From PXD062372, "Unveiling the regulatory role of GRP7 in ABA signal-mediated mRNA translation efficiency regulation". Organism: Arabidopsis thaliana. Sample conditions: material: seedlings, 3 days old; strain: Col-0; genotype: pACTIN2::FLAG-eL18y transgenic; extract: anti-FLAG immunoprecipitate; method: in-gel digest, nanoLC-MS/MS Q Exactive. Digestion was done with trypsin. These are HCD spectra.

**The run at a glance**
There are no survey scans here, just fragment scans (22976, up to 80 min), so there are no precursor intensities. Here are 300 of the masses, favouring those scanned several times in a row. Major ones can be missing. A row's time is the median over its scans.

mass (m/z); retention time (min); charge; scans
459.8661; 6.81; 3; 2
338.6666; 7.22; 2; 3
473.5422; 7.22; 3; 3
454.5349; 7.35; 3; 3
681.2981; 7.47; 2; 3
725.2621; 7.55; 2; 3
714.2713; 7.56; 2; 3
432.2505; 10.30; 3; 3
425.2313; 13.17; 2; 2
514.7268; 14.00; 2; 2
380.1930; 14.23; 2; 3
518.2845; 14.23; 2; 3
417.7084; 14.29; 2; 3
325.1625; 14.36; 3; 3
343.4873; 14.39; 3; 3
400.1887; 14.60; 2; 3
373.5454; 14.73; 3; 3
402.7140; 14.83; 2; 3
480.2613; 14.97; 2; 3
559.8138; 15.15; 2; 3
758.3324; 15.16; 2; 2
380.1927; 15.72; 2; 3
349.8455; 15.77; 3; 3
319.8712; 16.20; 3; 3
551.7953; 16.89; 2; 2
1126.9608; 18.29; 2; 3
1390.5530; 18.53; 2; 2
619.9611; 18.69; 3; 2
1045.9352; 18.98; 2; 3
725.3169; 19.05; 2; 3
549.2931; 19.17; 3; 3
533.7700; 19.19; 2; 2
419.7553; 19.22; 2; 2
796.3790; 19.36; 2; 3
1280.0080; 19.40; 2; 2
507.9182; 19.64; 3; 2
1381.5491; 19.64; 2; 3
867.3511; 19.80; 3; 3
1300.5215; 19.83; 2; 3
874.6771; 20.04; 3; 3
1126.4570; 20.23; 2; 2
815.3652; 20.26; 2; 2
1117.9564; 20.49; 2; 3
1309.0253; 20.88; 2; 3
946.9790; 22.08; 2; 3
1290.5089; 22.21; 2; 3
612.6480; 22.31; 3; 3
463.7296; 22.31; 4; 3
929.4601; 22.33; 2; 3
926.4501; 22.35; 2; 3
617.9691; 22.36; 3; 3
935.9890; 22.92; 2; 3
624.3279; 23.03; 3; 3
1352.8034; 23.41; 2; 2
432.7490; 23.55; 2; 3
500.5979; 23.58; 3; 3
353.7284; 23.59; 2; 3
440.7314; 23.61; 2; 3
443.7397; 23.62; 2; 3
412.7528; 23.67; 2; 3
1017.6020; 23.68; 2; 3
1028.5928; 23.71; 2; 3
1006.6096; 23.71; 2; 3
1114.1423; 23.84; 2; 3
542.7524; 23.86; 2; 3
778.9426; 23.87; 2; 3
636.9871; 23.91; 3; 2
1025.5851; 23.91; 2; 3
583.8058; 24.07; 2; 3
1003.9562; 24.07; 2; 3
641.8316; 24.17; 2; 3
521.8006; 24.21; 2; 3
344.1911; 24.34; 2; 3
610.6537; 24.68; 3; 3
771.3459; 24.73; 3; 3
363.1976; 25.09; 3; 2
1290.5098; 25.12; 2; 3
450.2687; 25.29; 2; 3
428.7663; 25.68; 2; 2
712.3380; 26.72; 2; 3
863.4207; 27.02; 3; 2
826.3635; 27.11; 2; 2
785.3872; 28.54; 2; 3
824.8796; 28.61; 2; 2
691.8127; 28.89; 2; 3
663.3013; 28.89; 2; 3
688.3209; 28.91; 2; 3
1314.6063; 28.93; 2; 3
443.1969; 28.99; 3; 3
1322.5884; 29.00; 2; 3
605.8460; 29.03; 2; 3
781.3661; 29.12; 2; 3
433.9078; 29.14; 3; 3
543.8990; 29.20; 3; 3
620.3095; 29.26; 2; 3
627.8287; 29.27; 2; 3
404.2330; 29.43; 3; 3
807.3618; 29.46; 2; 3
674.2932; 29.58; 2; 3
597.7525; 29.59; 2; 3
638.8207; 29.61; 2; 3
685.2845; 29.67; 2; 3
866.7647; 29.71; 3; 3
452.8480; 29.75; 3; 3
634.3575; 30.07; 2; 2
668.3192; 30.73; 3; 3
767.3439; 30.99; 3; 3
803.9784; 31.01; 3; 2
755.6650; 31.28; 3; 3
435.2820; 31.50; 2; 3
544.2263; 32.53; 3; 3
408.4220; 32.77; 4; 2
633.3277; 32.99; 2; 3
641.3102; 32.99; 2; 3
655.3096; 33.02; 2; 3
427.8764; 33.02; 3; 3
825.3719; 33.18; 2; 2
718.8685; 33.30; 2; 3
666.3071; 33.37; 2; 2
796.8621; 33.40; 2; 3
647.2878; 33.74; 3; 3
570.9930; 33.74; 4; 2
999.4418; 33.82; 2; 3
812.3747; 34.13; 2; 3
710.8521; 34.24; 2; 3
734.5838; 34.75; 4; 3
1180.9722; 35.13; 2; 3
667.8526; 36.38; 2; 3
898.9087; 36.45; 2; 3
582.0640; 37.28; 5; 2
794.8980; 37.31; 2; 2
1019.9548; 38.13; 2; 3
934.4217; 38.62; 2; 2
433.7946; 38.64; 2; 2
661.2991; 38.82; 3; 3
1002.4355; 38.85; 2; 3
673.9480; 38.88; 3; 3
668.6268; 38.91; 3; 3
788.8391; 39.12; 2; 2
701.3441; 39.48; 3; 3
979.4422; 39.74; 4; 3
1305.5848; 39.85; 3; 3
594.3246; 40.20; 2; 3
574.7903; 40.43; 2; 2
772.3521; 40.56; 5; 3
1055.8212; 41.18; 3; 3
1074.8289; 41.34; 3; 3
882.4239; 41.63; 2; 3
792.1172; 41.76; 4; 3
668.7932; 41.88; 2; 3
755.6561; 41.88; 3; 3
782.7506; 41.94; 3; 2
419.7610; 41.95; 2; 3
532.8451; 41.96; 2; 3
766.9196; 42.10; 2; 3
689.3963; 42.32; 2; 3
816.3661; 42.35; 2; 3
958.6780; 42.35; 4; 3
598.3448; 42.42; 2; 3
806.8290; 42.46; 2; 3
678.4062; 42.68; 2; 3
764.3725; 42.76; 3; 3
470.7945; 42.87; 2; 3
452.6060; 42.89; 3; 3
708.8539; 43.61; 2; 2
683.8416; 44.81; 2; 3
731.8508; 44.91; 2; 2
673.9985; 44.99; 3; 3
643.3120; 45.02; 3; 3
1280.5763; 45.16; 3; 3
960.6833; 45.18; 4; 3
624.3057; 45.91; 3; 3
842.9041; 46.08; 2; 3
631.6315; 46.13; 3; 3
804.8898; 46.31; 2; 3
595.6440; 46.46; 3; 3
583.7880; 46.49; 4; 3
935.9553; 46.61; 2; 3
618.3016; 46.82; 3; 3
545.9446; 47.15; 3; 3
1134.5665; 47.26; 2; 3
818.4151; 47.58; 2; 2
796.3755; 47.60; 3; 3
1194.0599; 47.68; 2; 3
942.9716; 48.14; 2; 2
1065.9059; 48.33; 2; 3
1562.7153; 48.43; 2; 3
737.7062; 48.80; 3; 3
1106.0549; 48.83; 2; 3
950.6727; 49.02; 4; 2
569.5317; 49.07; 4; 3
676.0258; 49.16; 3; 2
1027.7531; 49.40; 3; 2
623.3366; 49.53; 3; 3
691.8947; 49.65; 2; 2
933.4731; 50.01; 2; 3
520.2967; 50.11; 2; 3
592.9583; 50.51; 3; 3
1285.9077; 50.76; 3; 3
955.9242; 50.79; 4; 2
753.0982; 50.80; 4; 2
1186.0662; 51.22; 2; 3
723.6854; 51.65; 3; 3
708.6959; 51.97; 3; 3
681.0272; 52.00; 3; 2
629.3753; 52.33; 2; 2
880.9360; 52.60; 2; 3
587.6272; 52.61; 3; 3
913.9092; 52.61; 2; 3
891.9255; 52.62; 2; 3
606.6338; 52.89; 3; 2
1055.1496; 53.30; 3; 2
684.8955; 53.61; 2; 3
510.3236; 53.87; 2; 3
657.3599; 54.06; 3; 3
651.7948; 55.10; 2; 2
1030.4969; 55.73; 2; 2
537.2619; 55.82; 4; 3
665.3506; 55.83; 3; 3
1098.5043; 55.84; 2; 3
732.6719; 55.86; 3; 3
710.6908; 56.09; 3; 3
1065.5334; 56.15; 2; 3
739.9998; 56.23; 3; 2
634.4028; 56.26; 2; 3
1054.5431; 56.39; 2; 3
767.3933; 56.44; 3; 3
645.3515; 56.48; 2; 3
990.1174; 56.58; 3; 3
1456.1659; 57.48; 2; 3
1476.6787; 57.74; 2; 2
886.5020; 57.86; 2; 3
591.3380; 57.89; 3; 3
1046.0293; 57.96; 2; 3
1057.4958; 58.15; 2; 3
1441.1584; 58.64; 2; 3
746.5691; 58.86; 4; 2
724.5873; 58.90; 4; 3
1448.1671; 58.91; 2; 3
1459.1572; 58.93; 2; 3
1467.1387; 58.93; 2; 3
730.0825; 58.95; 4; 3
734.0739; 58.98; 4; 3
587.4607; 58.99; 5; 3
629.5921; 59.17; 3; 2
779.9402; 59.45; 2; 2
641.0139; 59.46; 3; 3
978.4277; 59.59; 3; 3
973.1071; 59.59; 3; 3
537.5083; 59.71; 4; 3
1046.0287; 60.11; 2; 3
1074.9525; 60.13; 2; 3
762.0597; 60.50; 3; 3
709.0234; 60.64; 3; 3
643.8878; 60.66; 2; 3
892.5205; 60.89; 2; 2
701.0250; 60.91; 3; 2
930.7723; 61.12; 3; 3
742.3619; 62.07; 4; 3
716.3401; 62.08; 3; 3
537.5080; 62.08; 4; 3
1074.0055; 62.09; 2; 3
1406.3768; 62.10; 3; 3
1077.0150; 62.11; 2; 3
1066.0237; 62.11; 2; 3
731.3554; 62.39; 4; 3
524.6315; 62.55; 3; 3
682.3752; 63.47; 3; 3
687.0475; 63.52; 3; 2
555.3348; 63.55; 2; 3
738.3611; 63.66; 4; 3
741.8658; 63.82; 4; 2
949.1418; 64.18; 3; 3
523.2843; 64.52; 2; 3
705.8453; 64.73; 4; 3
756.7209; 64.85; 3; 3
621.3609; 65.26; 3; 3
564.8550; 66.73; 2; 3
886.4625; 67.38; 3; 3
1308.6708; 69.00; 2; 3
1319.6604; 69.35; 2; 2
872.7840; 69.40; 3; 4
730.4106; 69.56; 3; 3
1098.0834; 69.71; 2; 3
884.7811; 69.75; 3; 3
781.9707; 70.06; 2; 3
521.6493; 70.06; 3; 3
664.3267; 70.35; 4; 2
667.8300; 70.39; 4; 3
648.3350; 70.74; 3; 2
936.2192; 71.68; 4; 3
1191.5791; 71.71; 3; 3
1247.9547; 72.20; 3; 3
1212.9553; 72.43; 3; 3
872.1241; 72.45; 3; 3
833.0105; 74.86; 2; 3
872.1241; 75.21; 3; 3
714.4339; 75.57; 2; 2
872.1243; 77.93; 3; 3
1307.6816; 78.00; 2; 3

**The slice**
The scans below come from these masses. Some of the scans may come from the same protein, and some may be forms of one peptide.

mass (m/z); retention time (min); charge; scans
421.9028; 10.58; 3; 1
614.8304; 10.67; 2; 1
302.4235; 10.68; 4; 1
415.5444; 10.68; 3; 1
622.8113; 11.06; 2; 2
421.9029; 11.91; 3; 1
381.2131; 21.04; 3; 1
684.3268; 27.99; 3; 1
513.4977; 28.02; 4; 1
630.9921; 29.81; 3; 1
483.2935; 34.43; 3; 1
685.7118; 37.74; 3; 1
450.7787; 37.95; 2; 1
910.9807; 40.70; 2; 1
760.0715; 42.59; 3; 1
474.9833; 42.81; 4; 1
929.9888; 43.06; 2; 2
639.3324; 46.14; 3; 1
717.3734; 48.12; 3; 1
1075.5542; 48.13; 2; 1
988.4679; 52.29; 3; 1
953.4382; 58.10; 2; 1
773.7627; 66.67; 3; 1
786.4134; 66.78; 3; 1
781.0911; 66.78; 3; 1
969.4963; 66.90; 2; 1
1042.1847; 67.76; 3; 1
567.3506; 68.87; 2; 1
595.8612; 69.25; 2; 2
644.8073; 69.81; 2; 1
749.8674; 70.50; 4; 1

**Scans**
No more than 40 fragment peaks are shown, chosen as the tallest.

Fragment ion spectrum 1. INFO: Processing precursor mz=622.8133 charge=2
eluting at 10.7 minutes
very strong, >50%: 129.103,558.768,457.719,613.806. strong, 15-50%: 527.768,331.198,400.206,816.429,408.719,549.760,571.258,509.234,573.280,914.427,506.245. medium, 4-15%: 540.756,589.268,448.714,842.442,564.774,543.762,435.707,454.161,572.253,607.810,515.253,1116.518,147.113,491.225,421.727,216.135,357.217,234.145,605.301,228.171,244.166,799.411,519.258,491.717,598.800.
Proposed sequence: not identified

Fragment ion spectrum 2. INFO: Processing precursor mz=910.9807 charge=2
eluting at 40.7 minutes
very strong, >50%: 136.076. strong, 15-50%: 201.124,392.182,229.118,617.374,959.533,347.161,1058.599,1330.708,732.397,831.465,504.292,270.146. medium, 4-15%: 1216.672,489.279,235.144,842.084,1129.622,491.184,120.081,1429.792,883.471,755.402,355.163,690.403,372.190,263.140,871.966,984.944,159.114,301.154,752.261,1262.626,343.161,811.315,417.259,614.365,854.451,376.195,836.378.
Proposed sequence: DLYVNSAVQVDISGGRK
Confidence in the match: 0.99
Lower-ranked matches: none
Source protein: Small ribosomal subunit protein eS7z (RPS7A, Q9C514)
Peak annotations: 136.076 = immonium Y, 201.124 = a_2, 392.182 = b_3, 229.118 = b_2, 617.374 = y_6, 959.533 = y_9, 1058.599 = y_10, 1330.708 = y_13, 732.397 = y_7, 831.465 = y_8, 504.292 = y_5, 1216.672 = y_12, 235.144 = int(YV-CO), 1129.622 = y_11, 1429.792 = y_14, 372.190 = int(VNSA), 263.140 = int(YV), 301.154 = int(VNS), 343.161 = int(QVD), 417.259 = y_4

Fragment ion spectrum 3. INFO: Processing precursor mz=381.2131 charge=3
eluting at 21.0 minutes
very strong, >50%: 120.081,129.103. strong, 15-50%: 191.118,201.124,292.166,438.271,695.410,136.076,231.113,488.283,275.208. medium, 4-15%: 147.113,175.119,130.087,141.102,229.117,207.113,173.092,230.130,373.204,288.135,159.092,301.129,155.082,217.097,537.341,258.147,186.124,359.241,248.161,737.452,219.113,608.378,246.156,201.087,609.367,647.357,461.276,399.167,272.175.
Proposed sequence: VEAFSAVYKK
Confidence in the match: 0.99
Lower-ranked matches: none
Source protein: Small ribosomal subunit protein eS7z (RPS7A, Q9C514)
Peak annotations: 120.081 = immonium F, 129.103 = y_1-H2O, 191.118 = int(AF-CO), 201.124 = a_2, 292.166 = int(YK), 438.271 = y_3, 695.410 = y_6, 136.076 = immonium Y, 275.208 = y_2, 147.113 = y_1, 130.087 = y_1-NH3, 229.117 = b_2, 173.092 = int(EA-CO), 537.341 = y_4, 258.147 = int(SAV), 219.113 = int(AF), 608.378 = y_5, 201.087 = int(EA)

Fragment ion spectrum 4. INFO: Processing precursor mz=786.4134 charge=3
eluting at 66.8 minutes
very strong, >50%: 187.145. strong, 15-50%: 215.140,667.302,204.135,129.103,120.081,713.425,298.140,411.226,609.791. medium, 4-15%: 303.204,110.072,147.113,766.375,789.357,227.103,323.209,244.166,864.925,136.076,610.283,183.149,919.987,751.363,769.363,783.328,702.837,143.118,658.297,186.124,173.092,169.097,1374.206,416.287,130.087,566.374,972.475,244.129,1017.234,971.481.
Proposed sequence: TLTSVHEAILDDVVLPAEIVGK + a calcium ion in place of two protons (+37.947 Da) (site open)
Confidence in the match: 0.40
Lower-ranked matches: something else (0.60)
Source protein: Small ribosomal subunit protein eS7z (RPS7A, Q9C514), if the peptide is right
Peak annotations: 187.145 = a_2, 215.140 = b_2, 667.302 = b_12(2+), 204.135 = y_2, 129.103 = y_1-H2O, 713.425 = y_7, 298.140 = int(PAE), 411.226 = int(LPAE), 609.791 = b_11(2+), 303.204 = y_3, 110.072 = immonium H, 147.113 = y_1, 766.375 = b_14(2+), 658.297 = b_12-H2O(2+), 186.124 = y_2-H2O, 169.097 = int(PA), 416.287 = y_4, 130.087 = y_1-NH3, 971.481 = b_18(2+)

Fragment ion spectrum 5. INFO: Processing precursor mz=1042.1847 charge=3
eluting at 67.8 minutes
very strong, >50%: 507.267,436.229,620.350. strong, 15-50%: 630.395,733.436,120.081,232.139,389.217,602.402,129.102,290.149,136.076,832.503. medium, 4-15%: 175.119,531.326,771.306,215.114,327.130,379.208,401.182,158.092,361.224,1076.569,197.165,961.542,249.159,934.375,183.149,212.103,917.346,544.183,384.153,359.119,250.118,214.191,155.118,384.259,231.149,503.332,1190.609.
Proposed sequence: KIAAFVPNDGC[Carbamidomethyl]LNYIEENDEVLIAGFGR
Confidence in the match: 0.99
Lower-ranked matches: none
Source protein: Small ribosomal subunit protein uS12y (RPS23B, P49201) (or a close relative)
Peak annotations: 507.267 = y_5, 436.229 = y_4, 620.350 = y_6, 630.395 = b_6, 733.436 = y_7, 120.081 = immonium F, 232.139 = y_2, 389.217 = int(AAFV), 602.402 = a_6, 290.149 = int(AAF), 136.076 = immonium Y, 832.503 = y_8, 175.119 = y_1, 531.326 = b_5, 215.114 = y_2-NH3, 327.130 = int(PND), 379.208 = y_3, 158.092 = y_1-NH3, 1076.569 = y_10, 961.542 = y_9, 212.103 = int(PN), 544.183 = int(PNDGC[Carbamidomethyl]), 384.153 = int(PNDG), 359.119 = int(END), 214.191 = a_2, 384.259 = b_4, 503.332 = a_5, 1190.609 = y_11

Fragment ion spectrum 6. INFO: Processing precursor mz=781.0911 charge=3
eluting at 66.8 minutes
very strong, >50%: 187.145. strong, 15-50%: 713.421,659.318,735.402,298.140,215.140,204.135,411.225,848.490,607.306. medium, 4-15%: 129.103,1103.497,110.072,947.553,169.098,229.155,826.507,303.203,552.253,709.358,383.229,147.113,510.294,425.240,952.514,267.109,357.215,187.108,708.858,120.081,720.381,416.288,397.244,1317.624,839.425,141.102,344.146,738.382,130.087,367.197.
Proposed sequence: TLTSVHEAILDDVVLPAEIVGK with a sodium ion in place of a proton (+21.982 Da) (unlocalised)
Confidence in the match: 0.90
Lower-ranked matches: none
Source protein: Small ribosomal subunit protein eS7z (RPS7A, Q9C514)
Peak annotations: 187.145 = a_2, 713.421 = y_7, 659.318 = b_12(2+), 298.140 = int(PAE), 215.140 = b_2, 204.135 = y_2, 411.225 = int(LPAE), 129.103 = y_1-H2O, 110.072 = immonium H, 169.098 = int(PA), 826.507 = y_8, 303.203 = y_3, 709.358 = b_13(2+)+i, 147.113 = y_1, 510.294 = int(PAEIV), 952.514 = b_9, 267.109 = int(HE), 357.215 = y_7(2+), 187.108 = y_2-NH3, 708.858 = b_13(2+), 416.288 = y_4, 1317.624 = b_12, 839.425 = b_8, 141.102 = int(PA-CO), 130.087 = y_1-NH3

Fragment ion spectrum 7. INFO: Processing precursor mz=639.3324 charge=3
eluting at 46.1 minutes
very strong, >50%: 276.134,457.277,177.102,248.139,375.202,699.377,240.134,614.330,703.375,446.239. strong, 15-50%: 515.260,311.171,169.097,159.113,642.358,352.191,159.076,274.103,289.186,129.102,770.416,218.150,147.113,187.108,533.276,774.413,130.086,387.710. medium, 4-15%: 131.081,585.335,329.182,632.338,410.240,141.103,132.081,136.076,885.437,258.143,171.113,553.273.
Proposed sequence: [Carbamidomethyl]-FAVASVAAVSADAGGGAPAAAK
Confidence in the match: 0.75
Lower-ranked matches: something else (0.25)
Source protein: Large ribosomal subunit protein uL10y (RPP0B, Q42112), if the peptide is right
Peak annotations: 276.134 = b_2, 457.277 = y_5, 177.102 = a_1, 248.139 = a_2, 375.202 = b_3, 699.377 = y_9, 240.134 = int(APA), 614.330 = b_6-H2O, 703.375 = b_7, 446.239 = b_4, 515.260 = b_5-H2O, 311.171 = int(APAA), 169.097 = int(AP), 159.113 = int(SV-CO), 642.358 = y_8, 159.076 = int(AS), 274.103 = int(SAD), 289.186 = y_3, 129.102 = y_1-H2O, 770.416 = y_10, 218.150 = y_2, 147.113 = y_1, 187.108 = int(SV), 533.276 = b_5, 774.413 = b_8, 130.086 = y_1-NH3, 131.081 = int(AS-CO), 585.335 = y_7, 329.182 = int(AVAS), 632.338 = b_6, 141.103 = int(AP-CO), 885.437 = y_11, 258.143 = int(VAS), 171.113 = int(AV)

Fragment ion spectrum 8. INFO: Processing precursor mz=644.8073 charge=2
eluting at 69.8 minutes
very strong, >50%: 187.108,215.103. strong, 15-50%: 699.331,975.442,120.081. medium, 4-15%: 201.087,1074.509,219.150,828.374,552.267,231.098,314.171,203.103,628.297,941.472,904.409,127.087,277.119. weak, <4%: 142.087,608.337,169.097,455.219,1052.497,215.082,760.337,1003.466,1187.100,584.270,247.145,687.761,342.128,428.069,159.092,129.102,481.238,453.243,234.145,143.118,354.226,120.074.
Proposed sequence: DVVFEFPITEA + a sodium ion in place of a proton (+21.982 Da) (site open)
Confidence in the match: 0.90
Lower-ranked matches: none
Source protein: Small ribosomal subunit protein eS7z (RPS7A, Q9C514)
Peak annotations: 187.108 = a_2, 215.103 = b_2, 699.331 = y_6, 975.442 = y_8, 120.081 = immonium F, 1074.509 = y_9, 219.150 = int(VF-CO), 828.374 = y_7, 552.267 = y_5, 314.171 = b_3, 277.119 = int(FE), 247.145 = int(VF), 342.128 = y_3

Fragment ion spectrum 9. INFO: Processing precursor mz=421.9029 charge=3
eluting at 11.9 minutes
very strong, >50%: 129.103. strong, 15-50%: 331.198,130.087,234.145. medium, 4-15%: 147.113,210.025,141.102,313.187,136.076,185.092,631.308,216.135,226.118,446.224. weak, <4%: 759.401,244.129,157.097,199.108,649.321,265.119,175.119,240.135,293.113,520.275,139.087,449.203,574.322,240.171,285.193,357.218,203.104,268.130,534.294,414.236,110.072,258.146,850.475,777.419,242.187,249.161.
Proposed sequence: [Carbamidomethyl]-VKEYLKDPSK
Confidence in the match: 0.75
Lower-ranked matches: something else (0.25)
Source protein: Large ribosomal subunit protein uL10y (RPP0B, Q42112), if the peptide is right
Peak annotations: 129.103 = a_1, 331.198 = y_3, 130.087 = y_1-NH3, 234.145 = y_2, 147.113 = y_1, 313.187 = y_3-H2O, 136.076 = immonium Y, 185.092 = int(PS), 216.135 = y_2-H2O, 446.224 = y_4, 244.129 = int(KD), 157.097 = b_1, 199.108 = b_3-NH3(2+), 265.119 = int(EY-CO), 240.135 = int(KE-H2O), 293.113 = int(EY), 520.275 = int(YLKD), 574.322 = y_5, 285.193 = b_2, 534.294 = int(KEYL), 414.236 = b_3, 258.146 = int(KE), 850.475 = y_7, 242.187 = int(LK)

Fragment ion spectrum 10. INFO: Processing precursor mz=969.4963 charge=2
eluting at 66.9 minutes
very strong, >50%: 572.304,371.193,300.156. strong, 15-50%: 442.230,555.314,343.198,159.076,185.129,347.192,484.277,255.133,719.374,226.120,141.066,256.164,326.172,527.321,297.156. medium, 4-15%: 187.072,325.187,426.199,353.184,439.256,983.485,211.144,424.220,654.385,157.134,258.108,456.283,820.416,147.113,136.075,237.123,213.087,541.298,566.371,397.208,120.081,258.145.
Proposed sequence: N[Deamidated]ALAIAVATEYTFPQAEK
Confidence in the match: 0.99
Lower-ranked matches: none
Source protein: Large ribosomal subunit protein uL10y (RPP0B, Q42112)
Peak annotations: 572.304 = y_5, 371.193 = b_4, 300.156 = b_3, 555.314 = b_6, 343.198 = a_4, 159.076 = a_2, 185.129 = int(AL), 347.192 = y_3, 484.277 = b_5, 719.374 = y_6, 226.120 = int(PQ), 256.164 = int(ALA), 527.321 = a_6, 297.156 = int(PQA), 187.072 = b_2, 426.199 = int(PQAE), 353.184 = b_4-H2O, 983.485 = y_8, 654.385 = b_7, 157.134 = int(AL-CO), 456.283 = a_5, 820.416 = y_7, 147.113 = y_1, 136.075 = immonium Y, 120.081 = immonium F, 258.145 = y_2-H2O

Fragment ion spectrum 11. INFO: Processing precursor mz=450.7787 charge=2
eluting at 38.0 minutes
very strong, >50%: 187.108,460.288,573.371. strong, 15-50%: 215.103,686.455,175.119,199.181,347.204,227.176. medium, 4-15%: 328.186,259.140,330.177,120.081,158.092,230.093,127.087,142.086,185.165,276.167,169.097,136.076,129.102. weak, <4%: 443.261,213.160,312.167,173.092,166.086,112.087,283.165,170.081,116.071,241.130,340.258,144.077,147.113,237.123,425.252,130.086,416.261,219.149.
Proposed sequence: DVILIATR
Confidence in the match: 0.99
Lower-ranked matches: none
Source protein: Small ribosomal subunit protein eS7z (RPS7A, Q9C514)
Peak annotations: 187.108 = a_2, 460.288 = y_4, 573.371 = y_5, 215.103 = b_2, 686.455 = y_6, 175.119 = y_1, 199.181 = int(IL-CO), 347.204 = y_3, 227.176 = int(IL), 328.186 = b_3, 259.140 = y_2-NH3, 330.177 = y_3-NH3, 158.092 = y_1-NH3, 185.165 = int(VI-CO), 276.167 = y_2, 443.261 = y_4-NH3, 213.160 = int(VI), 173.092 = int(AT), 112.087 = immonium R-NH3, 340.258 = int(ILI)

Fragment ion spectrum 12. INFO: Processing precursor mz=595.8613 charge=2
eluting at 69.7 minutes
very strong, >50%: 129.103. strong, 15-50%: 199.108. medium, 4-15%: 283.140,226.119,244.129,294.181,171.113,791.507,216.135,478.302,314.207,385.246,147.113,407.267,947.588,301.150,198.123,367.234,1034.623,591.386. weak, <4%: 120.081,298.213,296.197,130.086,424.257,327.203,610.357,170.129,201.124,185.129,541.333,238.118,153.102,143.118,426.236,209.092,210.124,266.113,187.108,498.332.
Proposed sequence: [Carbamidomethyl]-VSGVSLLALFK
Confidence in the match: 0.90
Lower-ranked matches: none
Source protein: Small ribosomal subunit protein uS12y (RPS23B, P49201) (or a close relative)
Peak annotations: 129.103 = a_1, 283.140 = b_3-H2O, 226.119 = b_2-H2O, 244.129 = b_2, 294.181 = y_2, 791.507 = y_7, 216.135 = a_2, 478.302 = y_4, 314.207 = int(SLL), 385.246 = int(SLLA), 147.113 = y_1, 407.267 = y_3, 947.588 = y_9, 301.150 = b_3, 1034.623 = y_10, 591.386 = y_5, 120.081 = immonium F, 298.213 = int(LLA), 296.197 = y_5(2+), 130.086 = y_1-NH3, 201.124 = int(SL), 185.129 = int(LA), 187.108 = int(VS)

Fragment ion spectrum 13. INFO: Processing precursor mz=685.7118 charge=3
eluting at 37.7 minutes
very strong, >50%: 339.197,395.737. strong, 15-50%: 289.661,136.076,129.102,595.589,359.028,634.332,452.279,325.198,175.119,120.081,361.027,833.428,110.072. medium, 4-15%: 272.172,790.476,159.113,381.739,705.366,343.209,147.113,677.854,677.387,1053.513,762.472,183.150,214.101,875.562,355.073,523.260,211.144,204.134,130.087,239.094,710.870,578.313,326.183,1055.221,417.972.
Proposed sequence: RLNHGVLLVGYGAAGYAPAR
Confidence in the match: 0.99
Lower-ranked matches: none
Source protein: Cysteine protease RD19A (RD19A, P43296)
Peak annotations: 339.197 = b_6(2+), 395.737 = b_7(2+), 289.661 = b_5(2+), 136.076 = immonium Y, 634.332 = y_6, 452.279 = b_8(2+), 325.198 = y_3-H2O, 175.119 = y_1, 833.428 = y_9, 110.072 = immonium H, 790.476 = b_7, 705.366 = y_7, 343.209 = y_3, 677.387 = b_6, 1053.513 = y_11, 762.472 = a_7, 578.313 = b_5, 326.183 = y_3-NH3

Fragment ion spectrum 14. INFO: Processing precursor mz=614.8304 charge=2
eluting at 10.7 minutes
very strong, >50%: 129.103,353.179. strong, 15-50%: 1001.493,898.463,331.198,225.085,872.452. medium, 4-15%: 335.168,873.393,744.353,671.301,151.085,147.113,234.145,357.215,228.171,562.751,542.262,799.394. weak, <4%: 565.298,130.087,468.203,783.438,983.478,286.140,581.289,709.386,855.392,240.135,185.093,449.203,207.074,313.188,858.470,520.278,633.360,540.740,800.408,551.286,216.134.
Proposed sequence: VKEYLKDPSK with a sodium ion in place of a proton (+21.982 Da); the site is not settled
Confidence in the match: 0.90
Lower-ranked matches: none
Source protein: Large ribosomal subunit protein uL10y (RPP0B, Q42112)
Peak annotations: 129.103 = y_1-H2O, 1001.493 = y_8, 898.463 = b_7, 331.198 = y_3, 872.452 = y_7, 147.113 = y_1, 234.145 = y_2, 357.215 = b_3, 228.171 = b_2, 542.262 = int(YLKD[Cation:Na]), 565.298 = y_9(2+), 130.087 = y_1-NH3, 468.203 = y_4, 983.478 = y_8-H2O, 709.386 = y_6, 313.188 = y_3-H2O, 520.278 = b_4, 633.360 = b_5, 216.134 = y_2-H2O

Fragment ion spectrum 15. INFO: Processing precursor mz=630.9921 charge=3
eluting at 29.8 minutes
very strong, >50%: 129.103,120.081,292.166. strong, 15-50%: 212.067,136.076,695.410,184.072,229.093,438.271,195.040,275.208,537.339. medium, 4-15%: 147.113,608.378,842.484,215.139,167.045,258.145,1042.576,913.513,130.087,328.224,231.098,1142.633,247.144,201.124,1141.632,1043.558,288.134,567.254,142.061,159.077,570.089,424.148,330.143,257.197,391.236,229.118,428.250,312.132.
Against scan 3, this peptide measures about 749.34 Da heavier. Shared peaks include scan 3's y_1, y_2, y_3, y_4, y_5 and y_6.
Proposed sequence: NNTEYKVEAFSAVYKK
Confidence in the match: 0.99
Lower-ranked matches: none
Source protein: Small ribosomal subunit protein eS7z (RPS7A, Q9C514)
Peak annotations: 129.103 = y_1-H2O, 120.081 = immonium F, 292.166 = int(YK), 212.067 = b_2-NH3, 136.076 = immonium Y, 695.410 = y_6, 229.093 = b_2, 438.271 = y_3, 275.208 = y_2, 537.339 = y_4, 147.113 = y_1, 608.378 = y_5, 842.484 = y_7, 258.145 = int(SAV), 913.513 = y_8, 130.087 = y_1-NH3, 231.098 = int(TE), 1142.633 = y_10+i, 201.124 = int(VE-CO), 1141.632 = y_10, 159.077 = int(SA), 330.143 = b_3, 257.197 = y_2-H2O, 391.236 = int(YKV), 229.118 = int(VE), 428.250 = int(KVEA), 312.132 = b_3-H2O

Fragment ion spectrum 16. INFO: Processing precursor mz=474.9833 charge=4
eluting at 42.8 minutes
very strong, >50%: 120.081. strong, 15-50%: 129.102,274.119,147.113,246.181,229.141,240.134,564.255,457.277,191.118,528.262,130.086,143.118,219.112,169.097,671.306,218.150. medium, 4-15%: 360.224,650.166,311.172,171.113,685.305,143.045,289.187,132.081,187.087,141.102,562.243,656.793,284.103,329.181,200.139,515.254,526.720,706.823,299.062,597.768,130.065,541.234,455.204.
Proposed sequence: FAVASVAAVSADAGGGAPAAAK with a calcium ion in place of two protons (+37.947 Da); the site is not settled
Confidence in the match: 0.40
Lower-ranked matches: something else (0.60)
Source protein: Large ribosomal subunit protein uL10y (RPP0B, Q42112), if the peptide is right
Peak annotations: 120.081 = immonium F, 129.102 = y_1-H2O, 147.113 = y_1, 229.141 = y_5(2+), 240.134 = int(APA), 457.277 = y_5, 191.118 = a_2, 130.086 = y_1-NH3, 143.118 = int(AV-CO), 219.112 = b_2, 169.097 = int(AP), 218.150 = y_2, 360.224 = y_4, 311.172 = int(APAA), 171.113 = int(AV), 289.187 = y_3, 141.102 = int(AP-CO), 329.181 = int(AVAS), 200.139 = y_2-H2O, 541.234 = y_13(2+)

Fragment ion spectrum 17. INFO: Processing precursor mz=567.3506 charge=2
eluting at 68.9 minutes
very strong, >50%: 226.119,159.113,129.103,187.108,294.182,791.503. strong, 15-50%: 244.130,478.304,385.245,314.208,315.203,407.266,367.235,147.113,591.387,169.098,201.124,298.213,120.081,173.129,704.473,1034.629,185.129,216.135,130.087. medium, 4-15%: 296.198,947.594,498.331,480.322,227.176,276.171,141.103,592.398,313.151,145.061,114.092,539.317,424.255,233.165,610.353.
Compared with scan 12, this peptide measures about 57.02 Da lighter. The peaks in common include that scan's y_2, y_3, y_4, y_5, y_5(2+), y_7, y_9 and y_10. Moved by the same mass: that scan's b_2 to 187.108, b_3 to 244.130.
Proposed sequence: VSGVSLLALFK
Confidence in the match: 0.99
Lower-ranked matches: none
Source protein: Small ribosomal subunit protein uS12y (RPS23B, P49201) (or a close relative)
Peak annotations: 226.119 = b_3-H2O, 159.113 = a_2, 129.103 = y_1-H2O, 187.108 = b_2, 294.182 = y_2, 791.503 = y_7, 244.130 = b_3, 478.304 = y_4, 385.245 = int(SLLA), 314.208 = int(SLL), 407.266 = y_3, 147.113 = y_1, 591.387 = y_5, 169.098 = b_2-H2O, 201.124 = int(SL), 298.213 = int(LLA), 120.081 = immonium F, 173.129 = int(SL-CO), 704.473 = y_6, 1034.629 = y_10, 185.129 = int(LA), 216.135 = a_3, 130.087 = y_1-NH3, 296.198 = y_5(2+), 947.594 = y_9, 227.176 = int(LL), 276.171 = y_2-H2O, 145.061 = int(SG)

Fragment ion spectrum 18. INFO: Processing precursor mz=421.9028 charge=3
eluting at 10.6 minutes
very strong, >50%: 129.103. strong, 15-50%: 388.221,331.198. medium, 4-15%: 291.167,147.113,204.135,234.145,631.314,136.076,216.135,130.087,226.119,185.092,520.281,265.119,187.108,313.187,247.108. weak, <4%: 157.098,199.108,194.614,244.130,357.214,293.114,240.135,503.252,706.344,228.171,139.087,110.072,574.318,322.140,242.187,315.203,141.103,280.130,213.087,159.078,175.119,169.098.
Against scan 14, the neutral mass is about 35.04 Da heavier. Recurring here: that scan's b_2, b_3, b_4, y_1, y_2 and y_3. Moved by the same mass: that scan's y_4 to 503.252.
Proposed sequence: VKEYLKD[Carbamidomethyl]PSK
Confidence in the match: 0.60
Lower-ranked matches: VKEYLK[Carbamidomethyl]DPSK (0.05); something else (0.35)
The peaks do not settle the modification site.
Source protein: Large ribosomal subunit protein uL10y (RPP0B, Q42112), if the peptide is right
Peak annotations for the leading candidate: 129.103 = y_1-H2O, 331.198 = y_3, 147.113 = y_1, 234.145 = y_2, 136.076 = immonium Y, 216.135 = y_2-H2O, 130.087 = y_1-NH3, 520.281 = b_4, 313.187 = y_3-H2O, 157.098 = y_3-H2O(2+), 357.214 = b_3, 503.252 = y_4, 228.171 = b_2

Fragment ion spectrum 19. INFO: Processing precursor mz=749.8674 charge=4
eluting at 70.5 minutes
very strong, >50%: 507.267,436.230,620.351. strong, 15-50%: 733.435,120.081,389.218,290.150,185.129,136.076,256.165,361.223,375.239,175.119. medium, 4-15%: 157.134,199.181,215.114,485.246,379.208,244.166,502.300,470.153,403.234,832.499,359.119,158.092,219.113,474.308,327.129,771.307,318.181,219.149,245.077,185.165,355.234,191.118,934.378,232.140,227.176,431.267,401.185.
Relative to scan 5, this peptide measures about 128.09 Da lighter. Shared peaks include that scan's y_1, y_2, y_3, y_4, y_5, y_6, y_7 and y_8. Moved by the same mass: that scan's b_4 to 256.165 (b_3 here), b_5 to 403.234 (b_4 here), b_6 to 502.300 (b_5 here).
Proposed sequence: IAAFVPNDGC[Carbamidomethyl]LNYIEENDEVLIAGFGR
Confidence in the match: 0.90
Lower-ranked matches: none
Source protein: Small ribosomal subunit protein uS12y (RPS23B, P49201) (or a close relative)
Peak annotations: 507.267 = y_5, 436.230 = y_4, 620.351 = y_6, 733.435 = y_7, 120.081 = immonium F, 389.218 = int(AAFV), 290.150 = int(AAF), 185.129 = b_2, 136.076 = immonium Y, 256.165 = b_3, 375.239 = a_4, 175.119 = y_1, 157.134 = a_2, 199.181 = int(LI-CO), 215.114 = y_2-NH3, 379.208 = y_3, 502.300 = b_5, 403.234 = b_4, 832.499 = y_8, 359.119 = int(END), 158.092 = y_1-NH3, 219.113 = int(AF), 474.308 = a_5, 327.129 = int(PND), 318.181 = int(AFV), 245.077 = int(DE), 355.234 = int(LIAG), 191.118 = int(AF-CO), 232.140 = y_2, 227.176 = int(LI)

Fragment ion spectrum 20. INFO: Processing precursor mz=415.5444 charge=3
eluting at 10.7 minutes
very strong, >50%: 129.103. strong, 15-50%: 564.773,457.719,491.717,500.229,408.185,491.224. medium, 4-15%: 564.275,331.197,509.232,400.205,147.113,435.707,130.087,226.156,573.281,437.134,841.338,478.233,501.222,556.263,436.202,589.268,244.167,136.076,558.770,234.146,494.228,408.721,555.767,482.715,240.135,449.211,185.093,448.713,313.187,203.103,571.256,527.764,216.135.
Relative to scan 14, the neutral mass is about 15.97 Da heavier. Shared peaks include that scan's y_1, y_2 and y_3. Moved by the same mass, divided by the ion's charge: that scan's y_9(2+) to 573.281.
Proposed sequence: VKEYLKDPSK plus a calcium ion in place of two protons (+37.947 Da), site not determined
Confidence in the match: 0.90
Lower-ranked matches: none
Source protein: Large ribosomal subunit protein uL10y (RPP0B, Q42112)
Peak annotations: 129.103 = y_1-H2O, 457.719 = b_7(2+), 500.229 = y_8-H2O(2+), 564.275 = y_9-H2O(2+), 331.197 = y_3, 509.232 = y_8(2+), 147.113 = y_1, 435.707 = y_7-H2O(2+), 130.087 = y_1-NH3, 573.281 = y_9(2+), 436.202 = y_7-NH3(2+), 136.076 = immonium Y, 234.146 = y_2, 449.211 = b_7-H2O(2+)+i, 448.713 = b_7-H2O(2+), 313.187 = y_3-H2O, 216.135 = y_2-H2O

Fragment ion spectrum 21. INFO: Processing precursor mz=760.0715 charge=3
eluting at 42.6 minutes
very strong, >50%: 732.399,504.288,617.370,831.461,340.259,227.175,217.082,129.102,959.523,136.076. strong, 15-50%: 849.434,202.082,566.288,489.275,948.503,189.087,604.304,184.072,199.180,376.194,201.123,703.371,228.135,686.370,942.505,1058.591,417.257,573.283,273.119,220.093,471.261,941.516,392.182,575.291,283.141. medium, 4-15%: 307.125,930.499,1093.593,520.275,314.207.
Relative to scan 2, this peptide measures about 457.25 Da heavier. Recurring here: that scan's y_4, y_5, y_6, y_7, y_8, y_9 and y_10. Moved by the same mass: scan 2's b_2 to 686.370 (b_6 here), b_3 to 849.434 (b_7 here).
Proposed sequence: SELKDLYVNSAVQVDISGGRK
Confidence in the match: 0.99
Lower-ranked matches: none
Source protein: Small ribosomal subunit protein eS7z (RPS7A, Q9C514)
Peak annotations: 732.399 = y_7, 504.288 = y_5, 617.370 = y_6, 831.461 = y_8, 217.082 = b_2, 129.102 = y_1-H2O, 959.523 = y_9, 136.076 = immonium Y, 849.434 = b_7, 202.082 = int(NS), 566.288 = b_10-H2O(2+), 948.503 = b_8, 189.087 = a_2, 184.072 = int(NS-H2O), 201.123 = int(IS), 228.135 = int(VQ), 686.370 = b_6, 942.505 = y_9-NH3, 1058.591 = y_10, 417.257 = y_4, 573.283 = b_5, 273.119 = int(NSA), 471.261 = y_9-H2O(2+), 941.516 = y_9-H2O, 392.182 = int(DLY), 575.291 = b_10(2+), 930.499 = b_8-H2O, 520.275 = int(KDLY)

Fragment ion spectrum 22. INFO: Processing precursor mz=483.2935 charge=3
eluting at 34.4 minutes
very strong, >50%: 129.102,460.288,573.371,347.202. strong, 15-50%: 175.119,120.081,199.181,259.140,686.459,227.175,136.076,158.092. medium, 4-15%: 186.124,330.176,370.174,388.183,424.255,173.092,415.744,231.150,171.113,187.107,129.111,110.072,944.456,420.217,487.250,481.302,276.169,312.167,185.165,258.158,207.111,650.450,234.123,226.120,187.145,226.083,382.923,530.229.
Against scan 11, this peptide measures about 547.32 Da heavier. Shared peaks include that scan's y_1, y_3, y_4, y_5 and y_6.
Proposed sequence: KFSGKDVILIATR
Confidence in the match: 0.99
Lower-ranked matches: none
Source protein: Small ribosomal subunit protein eS7z (RPS7A, Q9C514)
Peak annotations: 460.288 = y_4, 573.371 = y_5, 347.202 = y_3, 175.119 = y_1, 120.081 = immonium F, 199.181 = int(IL-CO), 259.140 = b_2-NH3, 686.459 = y_6, 227.175 = int(IL), 158.092 = y_1-NH3, 186.124 = int(GK), 330.176 = y_3-NH3, 388.183 = int(SGKD), 173.092 = int(AT), 420.217 = b_4, 276.169 = b_2, 258.158 = b_2-H2O

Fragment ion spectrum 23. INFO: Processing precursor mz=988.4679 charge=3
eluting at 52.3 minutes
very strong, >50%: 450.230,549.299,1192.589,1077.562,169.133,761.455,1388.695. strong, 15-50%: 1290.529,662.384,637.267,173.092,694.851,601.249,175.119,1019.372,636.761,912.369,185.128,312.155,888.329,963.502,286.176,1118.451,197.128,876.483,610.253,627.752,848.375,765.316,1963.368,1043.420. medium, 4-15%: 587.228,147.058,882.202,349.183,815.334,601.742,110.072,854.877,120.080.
Proposed sequence: none found

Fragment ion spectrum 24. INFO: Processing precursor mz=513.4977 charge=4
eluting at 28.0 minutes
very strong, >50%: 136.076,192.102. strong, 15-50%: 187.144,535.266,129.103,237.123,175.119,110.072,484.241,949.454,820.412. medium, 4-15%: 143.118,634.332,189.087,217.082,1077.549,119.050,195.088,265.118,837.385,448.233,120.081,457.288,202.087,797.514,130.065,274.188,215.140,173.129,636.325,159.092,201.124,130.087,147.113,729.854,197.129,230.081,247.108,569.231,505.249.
Proposed sequence: YTISEADGHKEWVSC[Propionamide]VR
Confidence in the match: 0.90
Lower-ranked matches: none
Source protein: Small ribosomal subunit protein RACK1y (RACK1B, Q9C4Z6)
Peak annotations: 136.076 = immonium Y, 187.144 = int(TI-CO), 535.266 = y_4, 237.123 = a_2, 175.119 = y_1, 110.072 = immonium H, 949.454 = y_7, 820.412 = y_6, 634.332 = y_5, 189.087 = int(SE-CO), 217.082 = int(SE), 1077.549 = y_8, 195.088 = int(GH), 265.118 = b_2, 837.385 = y_14(2+), 448.233 = y_3, 274.188 = y_2, 215.140 = int(TI), 173.129 = int(IS-CO), 636.325 = y_10(2+), 159.092 = immonium W, 201.124 = int(IS), 197.129 = int(TI-H2O), 247.108 = b_2-H2O

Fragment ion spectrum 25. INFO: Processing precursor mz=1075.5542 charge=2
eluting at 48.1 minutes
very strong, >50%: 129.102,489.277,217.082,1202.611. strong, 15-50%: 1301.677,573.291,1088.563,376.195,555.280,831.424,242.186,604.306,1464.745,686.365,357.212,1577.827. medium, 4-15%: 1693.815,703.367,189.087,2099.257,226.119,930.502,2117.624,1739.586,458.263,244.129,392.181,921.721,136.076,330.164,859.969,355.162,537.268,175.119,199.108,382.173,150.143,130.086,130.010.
Against scan 21, the neutral mass is about 128.10 Da lighter. Shared peaks include scan 21's b_2, b_5 and b_6. Shifted by that mass: that scan's y_5 to 376.195 (y_4 here), y_6 to 489.277 (y_5 here), y_7 to 604.306 (y_6 here), y_8 to 703.367 (y_7 here), y_9 to 831.424 (y_8 here).
Proposed sequence: SELKDLYVNSAVQVDISGGR
Confidence in the match: 0.99
Lower-ranked matches: none
Source protein: Small ribosomal subunit protein eS7z (RPS7A, Q9C514)
Peak annotations: 489.277 = y_5, 217.082 = b_2, 1202.611 = y_12, 1301.677 = y_13, 573.291 = b_5, 1088.563 = y_11, 376.195 = y_4, 555.280 = b_5-H2O, 831.424 = y_8, 242.186 = int(LK), 604.306 = y_6, 1464.745 = y_14, 686.365 = b_6, 357.212 = int(LKD), 1577.827 = y_15, 703.367 = y_7, 189.087 = a_2, 930.502 = y_9, 458.263 = b_4, 244.129 = int(KD), 392.181 = int(DLY), 136.076 = immonium Y, 330.164 = b_3, 175.119 = y_1

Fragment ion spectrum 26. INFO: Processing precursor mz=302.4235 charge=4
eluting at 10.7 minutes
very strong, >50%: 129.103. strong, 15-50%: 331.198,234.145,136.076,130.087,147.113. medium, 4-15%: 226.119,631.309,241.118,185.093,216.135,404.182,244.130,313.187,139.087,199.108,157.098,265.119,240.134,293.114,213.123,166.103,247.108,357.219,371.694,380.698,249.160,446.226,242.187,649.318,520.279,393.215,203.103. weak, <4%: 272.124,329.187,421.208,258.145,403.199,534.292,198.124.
Compared with scan 14, this peptide measures about 21.98 Da lighter. Shared peaks include scan 14's b_4, y_1, y_2 and y_3. Shifted by that mass: scan 14's y_4 to 446.226.
Proposed sequence: VKEYLKDPSK
Confidence in the match: 0.99
Lower-ranked matches: none
Source protein: Large ribosomal subunit protein uL10y (RPP0B, Q42112)
Peak annotations: 129.103 = y_1-H2O, 331.198 = y_3, 234.145 = y_2, 136.076 = immonium Y, 130.087 = y_1-NH3, 147.113 = y_1, 185.093 = int(PS), 216.135 = y_2-H2O, 244.130 = int(KD), 313.187 = y_3-H2O, 157.098 = y_3-H2O(2+), 265.119 = int(EY-CO), 240.134 = int(KE-H2O), 293.114 = int(EY), 166.103 = y_3(2+), 446.226 = y_4, 242.187 = int(LK), 520.279 = b_4, 421.208 = int(KEY), 258.145 = int(KE), 403.199 = int(KEY-H2O), 534.292 = int(KEYL)

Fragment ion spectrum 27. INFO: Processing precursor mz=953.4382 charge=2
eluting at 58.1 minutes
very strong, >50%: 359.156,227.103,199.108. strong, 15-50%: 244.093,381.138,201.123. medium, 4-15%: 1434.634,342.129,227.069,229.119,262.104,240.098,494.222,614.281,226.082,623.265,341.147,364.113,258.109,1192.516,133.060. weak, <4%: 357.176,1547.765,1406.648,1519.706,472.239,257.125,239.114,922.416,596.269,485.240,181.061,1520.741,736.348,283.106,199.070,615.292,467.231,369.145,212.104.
Proposed sequence: DLQQEIQEGEIEIPEN and a sodium ion in place of a proton (+21.982 Da), position not fixed by the fragments
Confidence in the match: 0.90
Lower-ranked matches: none
Source protein: Large ribosomal subunit protein uL11y (RPL12B, Q9LFH5)
Peak annotations: 359.156 = y_3, 227.103 = int(PE), 199.108 = int(PE-CO), 244.093 = y_2-H2O, 201.123 = a_2, 1434.634 = b_12, 342.129 = y_3-NH3, 229.119 = b_2, 262.104 = y_2, 240.098 = int(QE-H2O), 614.281 = b_5, 623.265 = y_5, 341.147 = y_3-H2O, 258.109 = int(QE), 133.060 = y_1, 357.176 = b_3, 1406.648 = a_12, 472.239 = y_4, 257.125 = int(QQ), 922.416 = y_8, 596.269 = b_5-H2O, 485.240 = b_4, 736.348 = y_6, 467.231 = b_4-H2O

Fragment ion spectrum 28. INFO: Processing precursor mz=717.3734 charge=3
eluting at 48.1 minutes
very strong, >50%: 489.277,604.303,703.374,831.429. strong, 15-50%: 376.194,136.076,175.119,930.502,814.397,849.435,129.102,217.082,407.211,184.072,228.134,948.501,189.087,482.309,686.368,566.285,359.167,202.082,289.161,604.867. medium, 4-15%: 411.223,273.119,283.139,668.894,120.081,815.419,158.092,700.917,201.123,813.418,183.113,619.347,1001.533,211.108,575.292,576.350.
Same neutral mass as scan 25, at another charge and at about the same time. The peaks in common include that scan's b_6, y_1, y_4, y_5, y_6, y_7, y_8 and y_9.
Proposed sequence: SELKDLYVNSAVQVDISGGR
Confidence in the match: 0.99
Lower-ranked matches: none
Source protein: Small ribosomal subunit protein eS7z (RPS7A, Q9C514)
Peak annotations: 489.277 = y_5, 604.303 = y_6, 703.374 = y_7, 831.429 = y_8, 376.194 = y_4, 136.076 = immonium Y, 175.119 = y_1, 930.502 = y_9, 814.397 = y_8-NH3, 849.435 = b_7, 217.082 = b_2, 407.211 = y_8-H2O(2+), 184.072 = int(NS-H2O), 228.134 = int(VQ), 948.501 = b_8, 189.087 = a_2, 686.368 = b_6, 566.285 = b_10-H2O(2+), 359.167 = y_4-NH3, 202.082 = int(NS), 289.161 = y_3, 273.119 = int(NSA), 158.092 = y_1-NH3, 201.123 = int(IS), 813.418 = y_8-H2O, 183.113 = int(IS-H2O), 1001.533 = y_10, 575.292 = b_10(2+)

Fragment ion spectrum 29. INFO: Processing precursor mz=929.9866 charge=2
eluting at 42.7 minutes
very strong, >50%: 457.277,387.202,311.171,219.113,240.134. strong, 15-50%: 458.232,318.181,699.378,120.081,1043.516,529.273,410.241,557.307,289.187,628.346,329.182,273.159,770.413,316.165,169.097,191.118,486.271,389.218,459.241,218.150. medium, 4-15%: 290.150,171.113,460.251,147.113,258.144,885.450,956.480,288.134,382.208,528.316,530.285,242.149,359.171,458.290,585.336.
Proposed sequence: FAVASVAAVSADAGGGAPAAAK
Confidence in the match: 0.99
Lower-ranked matches: none
Source protein: Large ribosomal subunit protein uL10y (RPP0B, Q42112)
Peak annotations: 457.277 = y_5, 311.171 = int(APAA), 219.113 = b_2, 240.134 = int(APA), 318.181 = b_3, 699.378 = y_9, 120.081 = immonium F, 1043.516 = y_13, 557.307 = b_6-H2O, 289.187 = y_3, 628.346 = b_7-H2O, 329.182 = int(AVAS), 770.413 = y_10, 169.097 = int(AP), 191.118 = a_2, 389.218 = b_4, 218.150 = y_2, 171.113 = int(AV), 147.113 = y_1, 258.144 = int(VAS), 885.450 = y_11, 956.480 = y_12, 528.316 = y_6, 242.149 = int(AVA), 585.336 = y_7

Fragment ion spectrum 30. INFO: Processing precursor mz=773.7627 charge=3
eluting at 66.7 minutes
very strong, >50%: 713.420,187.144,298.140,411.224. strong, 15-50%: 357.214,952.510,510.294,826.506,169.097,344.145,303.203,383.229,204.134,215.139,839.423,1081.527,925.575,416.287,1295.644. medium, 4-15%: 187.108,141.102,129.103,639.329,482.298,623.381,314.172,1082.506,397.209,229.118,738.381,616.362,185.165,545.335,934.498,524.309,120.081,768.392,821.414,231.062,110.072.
Compared with scan 6, the neutral mass is about 21.99 Da lighter. Shared peaks include that scan's b_8, b_9, y_2, y_3, y_4, y_7, y_7(2+) and y_8. Moved by the same mass: scan 6's b_12 to 1295.644.
Proposed sequence: TLTSVHEAILDDVVLPAEIVGK
Confidence in the match: 0.99
Lower-ranked matches: none
Source protein: Small ribosomal subunit protein eS7z (RPS7A, Q9C514)
Peak annotations: 713.420 = y_7, 187.144 = a_2, 298.140 = int(PAE), 411.224 = int(LPAE), 357.214 = y_7(2+), 952.510 = b_9, 510.294 = int(PAEIV), 826.506 = y_8, 169.097 = int(PA), 344.145 = int(LDD), 303.203 = y_3, 204.134 = y_2, 215.139 = b_2, 839.423 = b_8, 925.575 = y_9, 416.287 = y_4, 1295.644 = b_12, 187.108 = y_2-NH3, 141.102 = int(PA-CO), 129.103 = y_1-H2O, 639.329 = b_12-H2O(2+), 314.172 = int(EAI), 229.118 = int(LD), 616.362 = y_6, 545.335 = y_5, 934.498 = b_9-H2O, 768.392 = b_7, 821.414 = b_8-H2O, 231.062 = int(DD), 110.072 = immonium H

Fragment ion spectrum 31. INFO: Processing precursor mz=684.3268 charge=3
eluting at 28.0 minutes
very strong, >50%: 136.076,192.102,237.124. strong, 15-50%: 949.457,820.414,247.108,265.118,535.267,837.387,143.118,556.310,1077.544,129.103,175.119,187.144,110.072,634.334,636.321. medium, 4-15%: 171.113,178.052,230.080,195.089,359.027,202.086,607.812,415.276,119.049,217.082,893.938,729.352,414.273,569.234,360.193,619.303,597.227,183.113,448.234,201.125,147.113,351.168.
Same neutral mass as scan 24, in a different charge state and at about the same time. The peaks in common include that scan's y_3, y_4, y_5, y_6, y_7, y_8, y_10(2+) and y_14(2+).
Proposed sequence: YTISEADGHKEWVSC[Propionamide]VR
Confidence in the match: 0.75
Lower-ranked matches: something else (0.25)
Source protein: Small ribosomal subunit protein RACK1y (RACK1B, Q9C4Z6), if the peptide is right
Peak annotations: 136.076 = immonium Y, 237.124 = a_2, 949.457 = y_7, 820.414 = y_6, 247.108 = b_2-H2O, 265.118 = b_2, 535.267 = y_4, 837.387 = y_14(2+), 1077.544 = y_8, 175.119 = y_1, 110.072 = immonium H, 634.334 = y_5, 636.321 = y_10(2+), 195.089 = int(GH), 607.812 = y_9(2+), 217.082 = int(SE), 893.938 = y_15(2+), 729.352 = y_12(2+), 360.193 = b_3-H2O, 183.113 = int(IS-H2O), 448.234 = y_3, 201.125 = int(IS)

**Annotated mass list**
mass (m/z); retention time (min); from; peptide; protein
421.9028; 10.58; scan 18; VKEYLKD[Carbamidomethyl]PSK (uncertain); RPP0B, if the peptide is right
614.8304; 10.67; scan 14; VKEYLKDPSK with a sodium ion in place of a proton (+21.982 Da) (unlocalised); RPP0B
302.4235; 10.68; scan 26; VKEYLKDPSK; RPP0B
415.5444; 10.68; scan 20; VKEYLKDPSK with a calcium ion in place of two protons (+37.947 Da); the site is not settled; RPP0B
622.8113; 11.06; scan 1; unlabelled; -
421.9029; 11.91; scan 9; [Carbamidomethyl]-VKEYLKDPSK (uncertain); RPP0B, if the peptide is right
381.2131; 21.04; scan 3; VEAFSAVYKK; RPS7A
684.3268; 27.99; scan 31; YTISEADGHKEWVSC[Propionamide]VR (uncertain); RACK1B, if the peptide is right
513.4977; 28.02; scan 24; YTISEADGHKEWVSC[Propionamide]VR; RACK1B
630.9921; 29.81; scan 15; NNTEYKVEAFSAVYKK; RPS7A
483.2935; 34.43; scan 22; KFSGKDVILIATR; RPS7A
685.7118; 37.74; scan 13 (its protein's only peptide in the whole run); RLNHGVLLVGYGAAGYAPAR; RD19A (rests on one peptide)
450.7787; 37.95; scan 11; DVILIATR; RPS7A
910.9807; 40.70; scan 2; DLYVNSAVQVDISGGRK; RPS7A
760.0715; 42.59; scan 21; SELKDLYVNSAVQVDISGGRK; RPS7A
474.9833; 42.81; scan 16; FAVASVAAVSADAGGGAPAAAK with a calcium ion in place of two protons (+37.947 Da) (unlocalised) (only a guess); RPP0B, if the peptide is right
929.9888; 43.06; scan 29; FAVASVAAVSADAGGGAPAAAK; RPP0B
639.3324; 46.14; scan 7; [Carbamidomethyl]-FAVASVAAVSADAGGGAPAAAK (uncertain); RPP0B, if the peptide is right
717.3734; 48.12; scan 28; SELKDLYVNSAVQVDISGGR; RPS7A
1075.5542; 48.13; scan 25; SELKDLYVNSAVQVDISGGR; RPS7A
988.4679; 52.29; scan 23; unlabelled; -
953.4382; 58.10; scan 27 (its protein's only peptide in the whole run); DLQQEIQEGEIEIPEN with a sodium ion in place of a proton (+21.982 Da); the site is not settled; RPL12B (rests on one peptide)
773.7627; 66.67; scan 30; TLTSVHEAILDDVVLPAEIVGK; RPS7A
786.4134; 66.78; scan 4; TLTSVHEAILDDVVLPAEIVGK + a calcium ion in place of two protons (+37.947 Da) (site open) (only a guess); RPS7A, if the peptide is right
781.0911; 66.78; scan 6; TLTSVHEAILDDVVLPAEIVGK with a sodium ion in place of a proton (+21.982 Da) (unlocalised); RPS7A
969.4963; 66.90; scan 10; N[Deamidated]ALAIAVATEYTFPQAEK; RPP0B
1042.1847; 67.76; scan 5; KIAAFVPNDGC[Carbamidomethyl]LNYIEENDEVLIAGFGR; RPS23B (or a close relative)
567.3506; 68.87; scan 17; VSGVSLLALFK; RPS23B (or a close relative)
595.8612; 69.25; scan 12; [Carbamidomethyl]-VSGVSLLALFK; RPS23B (or a close relative)
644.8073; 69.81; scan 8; DVVFEFPITEA and a sodium ion in place of a proton (+21.982 Da), position not fixed by the fragments; RPS7A
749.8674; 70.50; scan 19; IAAFVPNDGC[Carbamidomethyl]LNYIEENDEVLIAGFGR; RPS23B (or a close relative)

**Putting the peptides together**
- Scans 2, 3, 6, 8, 11, 15, 21, 22, 25, 28 and 30: 9 peptides of Small ribosomal subunit protein eS7z (RPS7A, Q9C514). These scans cover residues 39-59, 87-99, 118-139, 161-176 and 181-191 of its 191 residues. Scan 4 may belong here too.
- Scans 5, 12, 17 and 19: 3 peptides of Small ribosomal subunit protein uS12y (RPS23B, P49201). These scans cover residues 79-106 and 124-134 of its 142 residues. Each could also come from a close relative.
- Scans 10, 14, 20, 26 and 29: 3 peptides of Large ribosomal subunit protein uL10y (RPP0B, Q42112). These scans cover residues 249-298 of its 320 residues. Scans 7, 9, 16 and 18 may belong here too.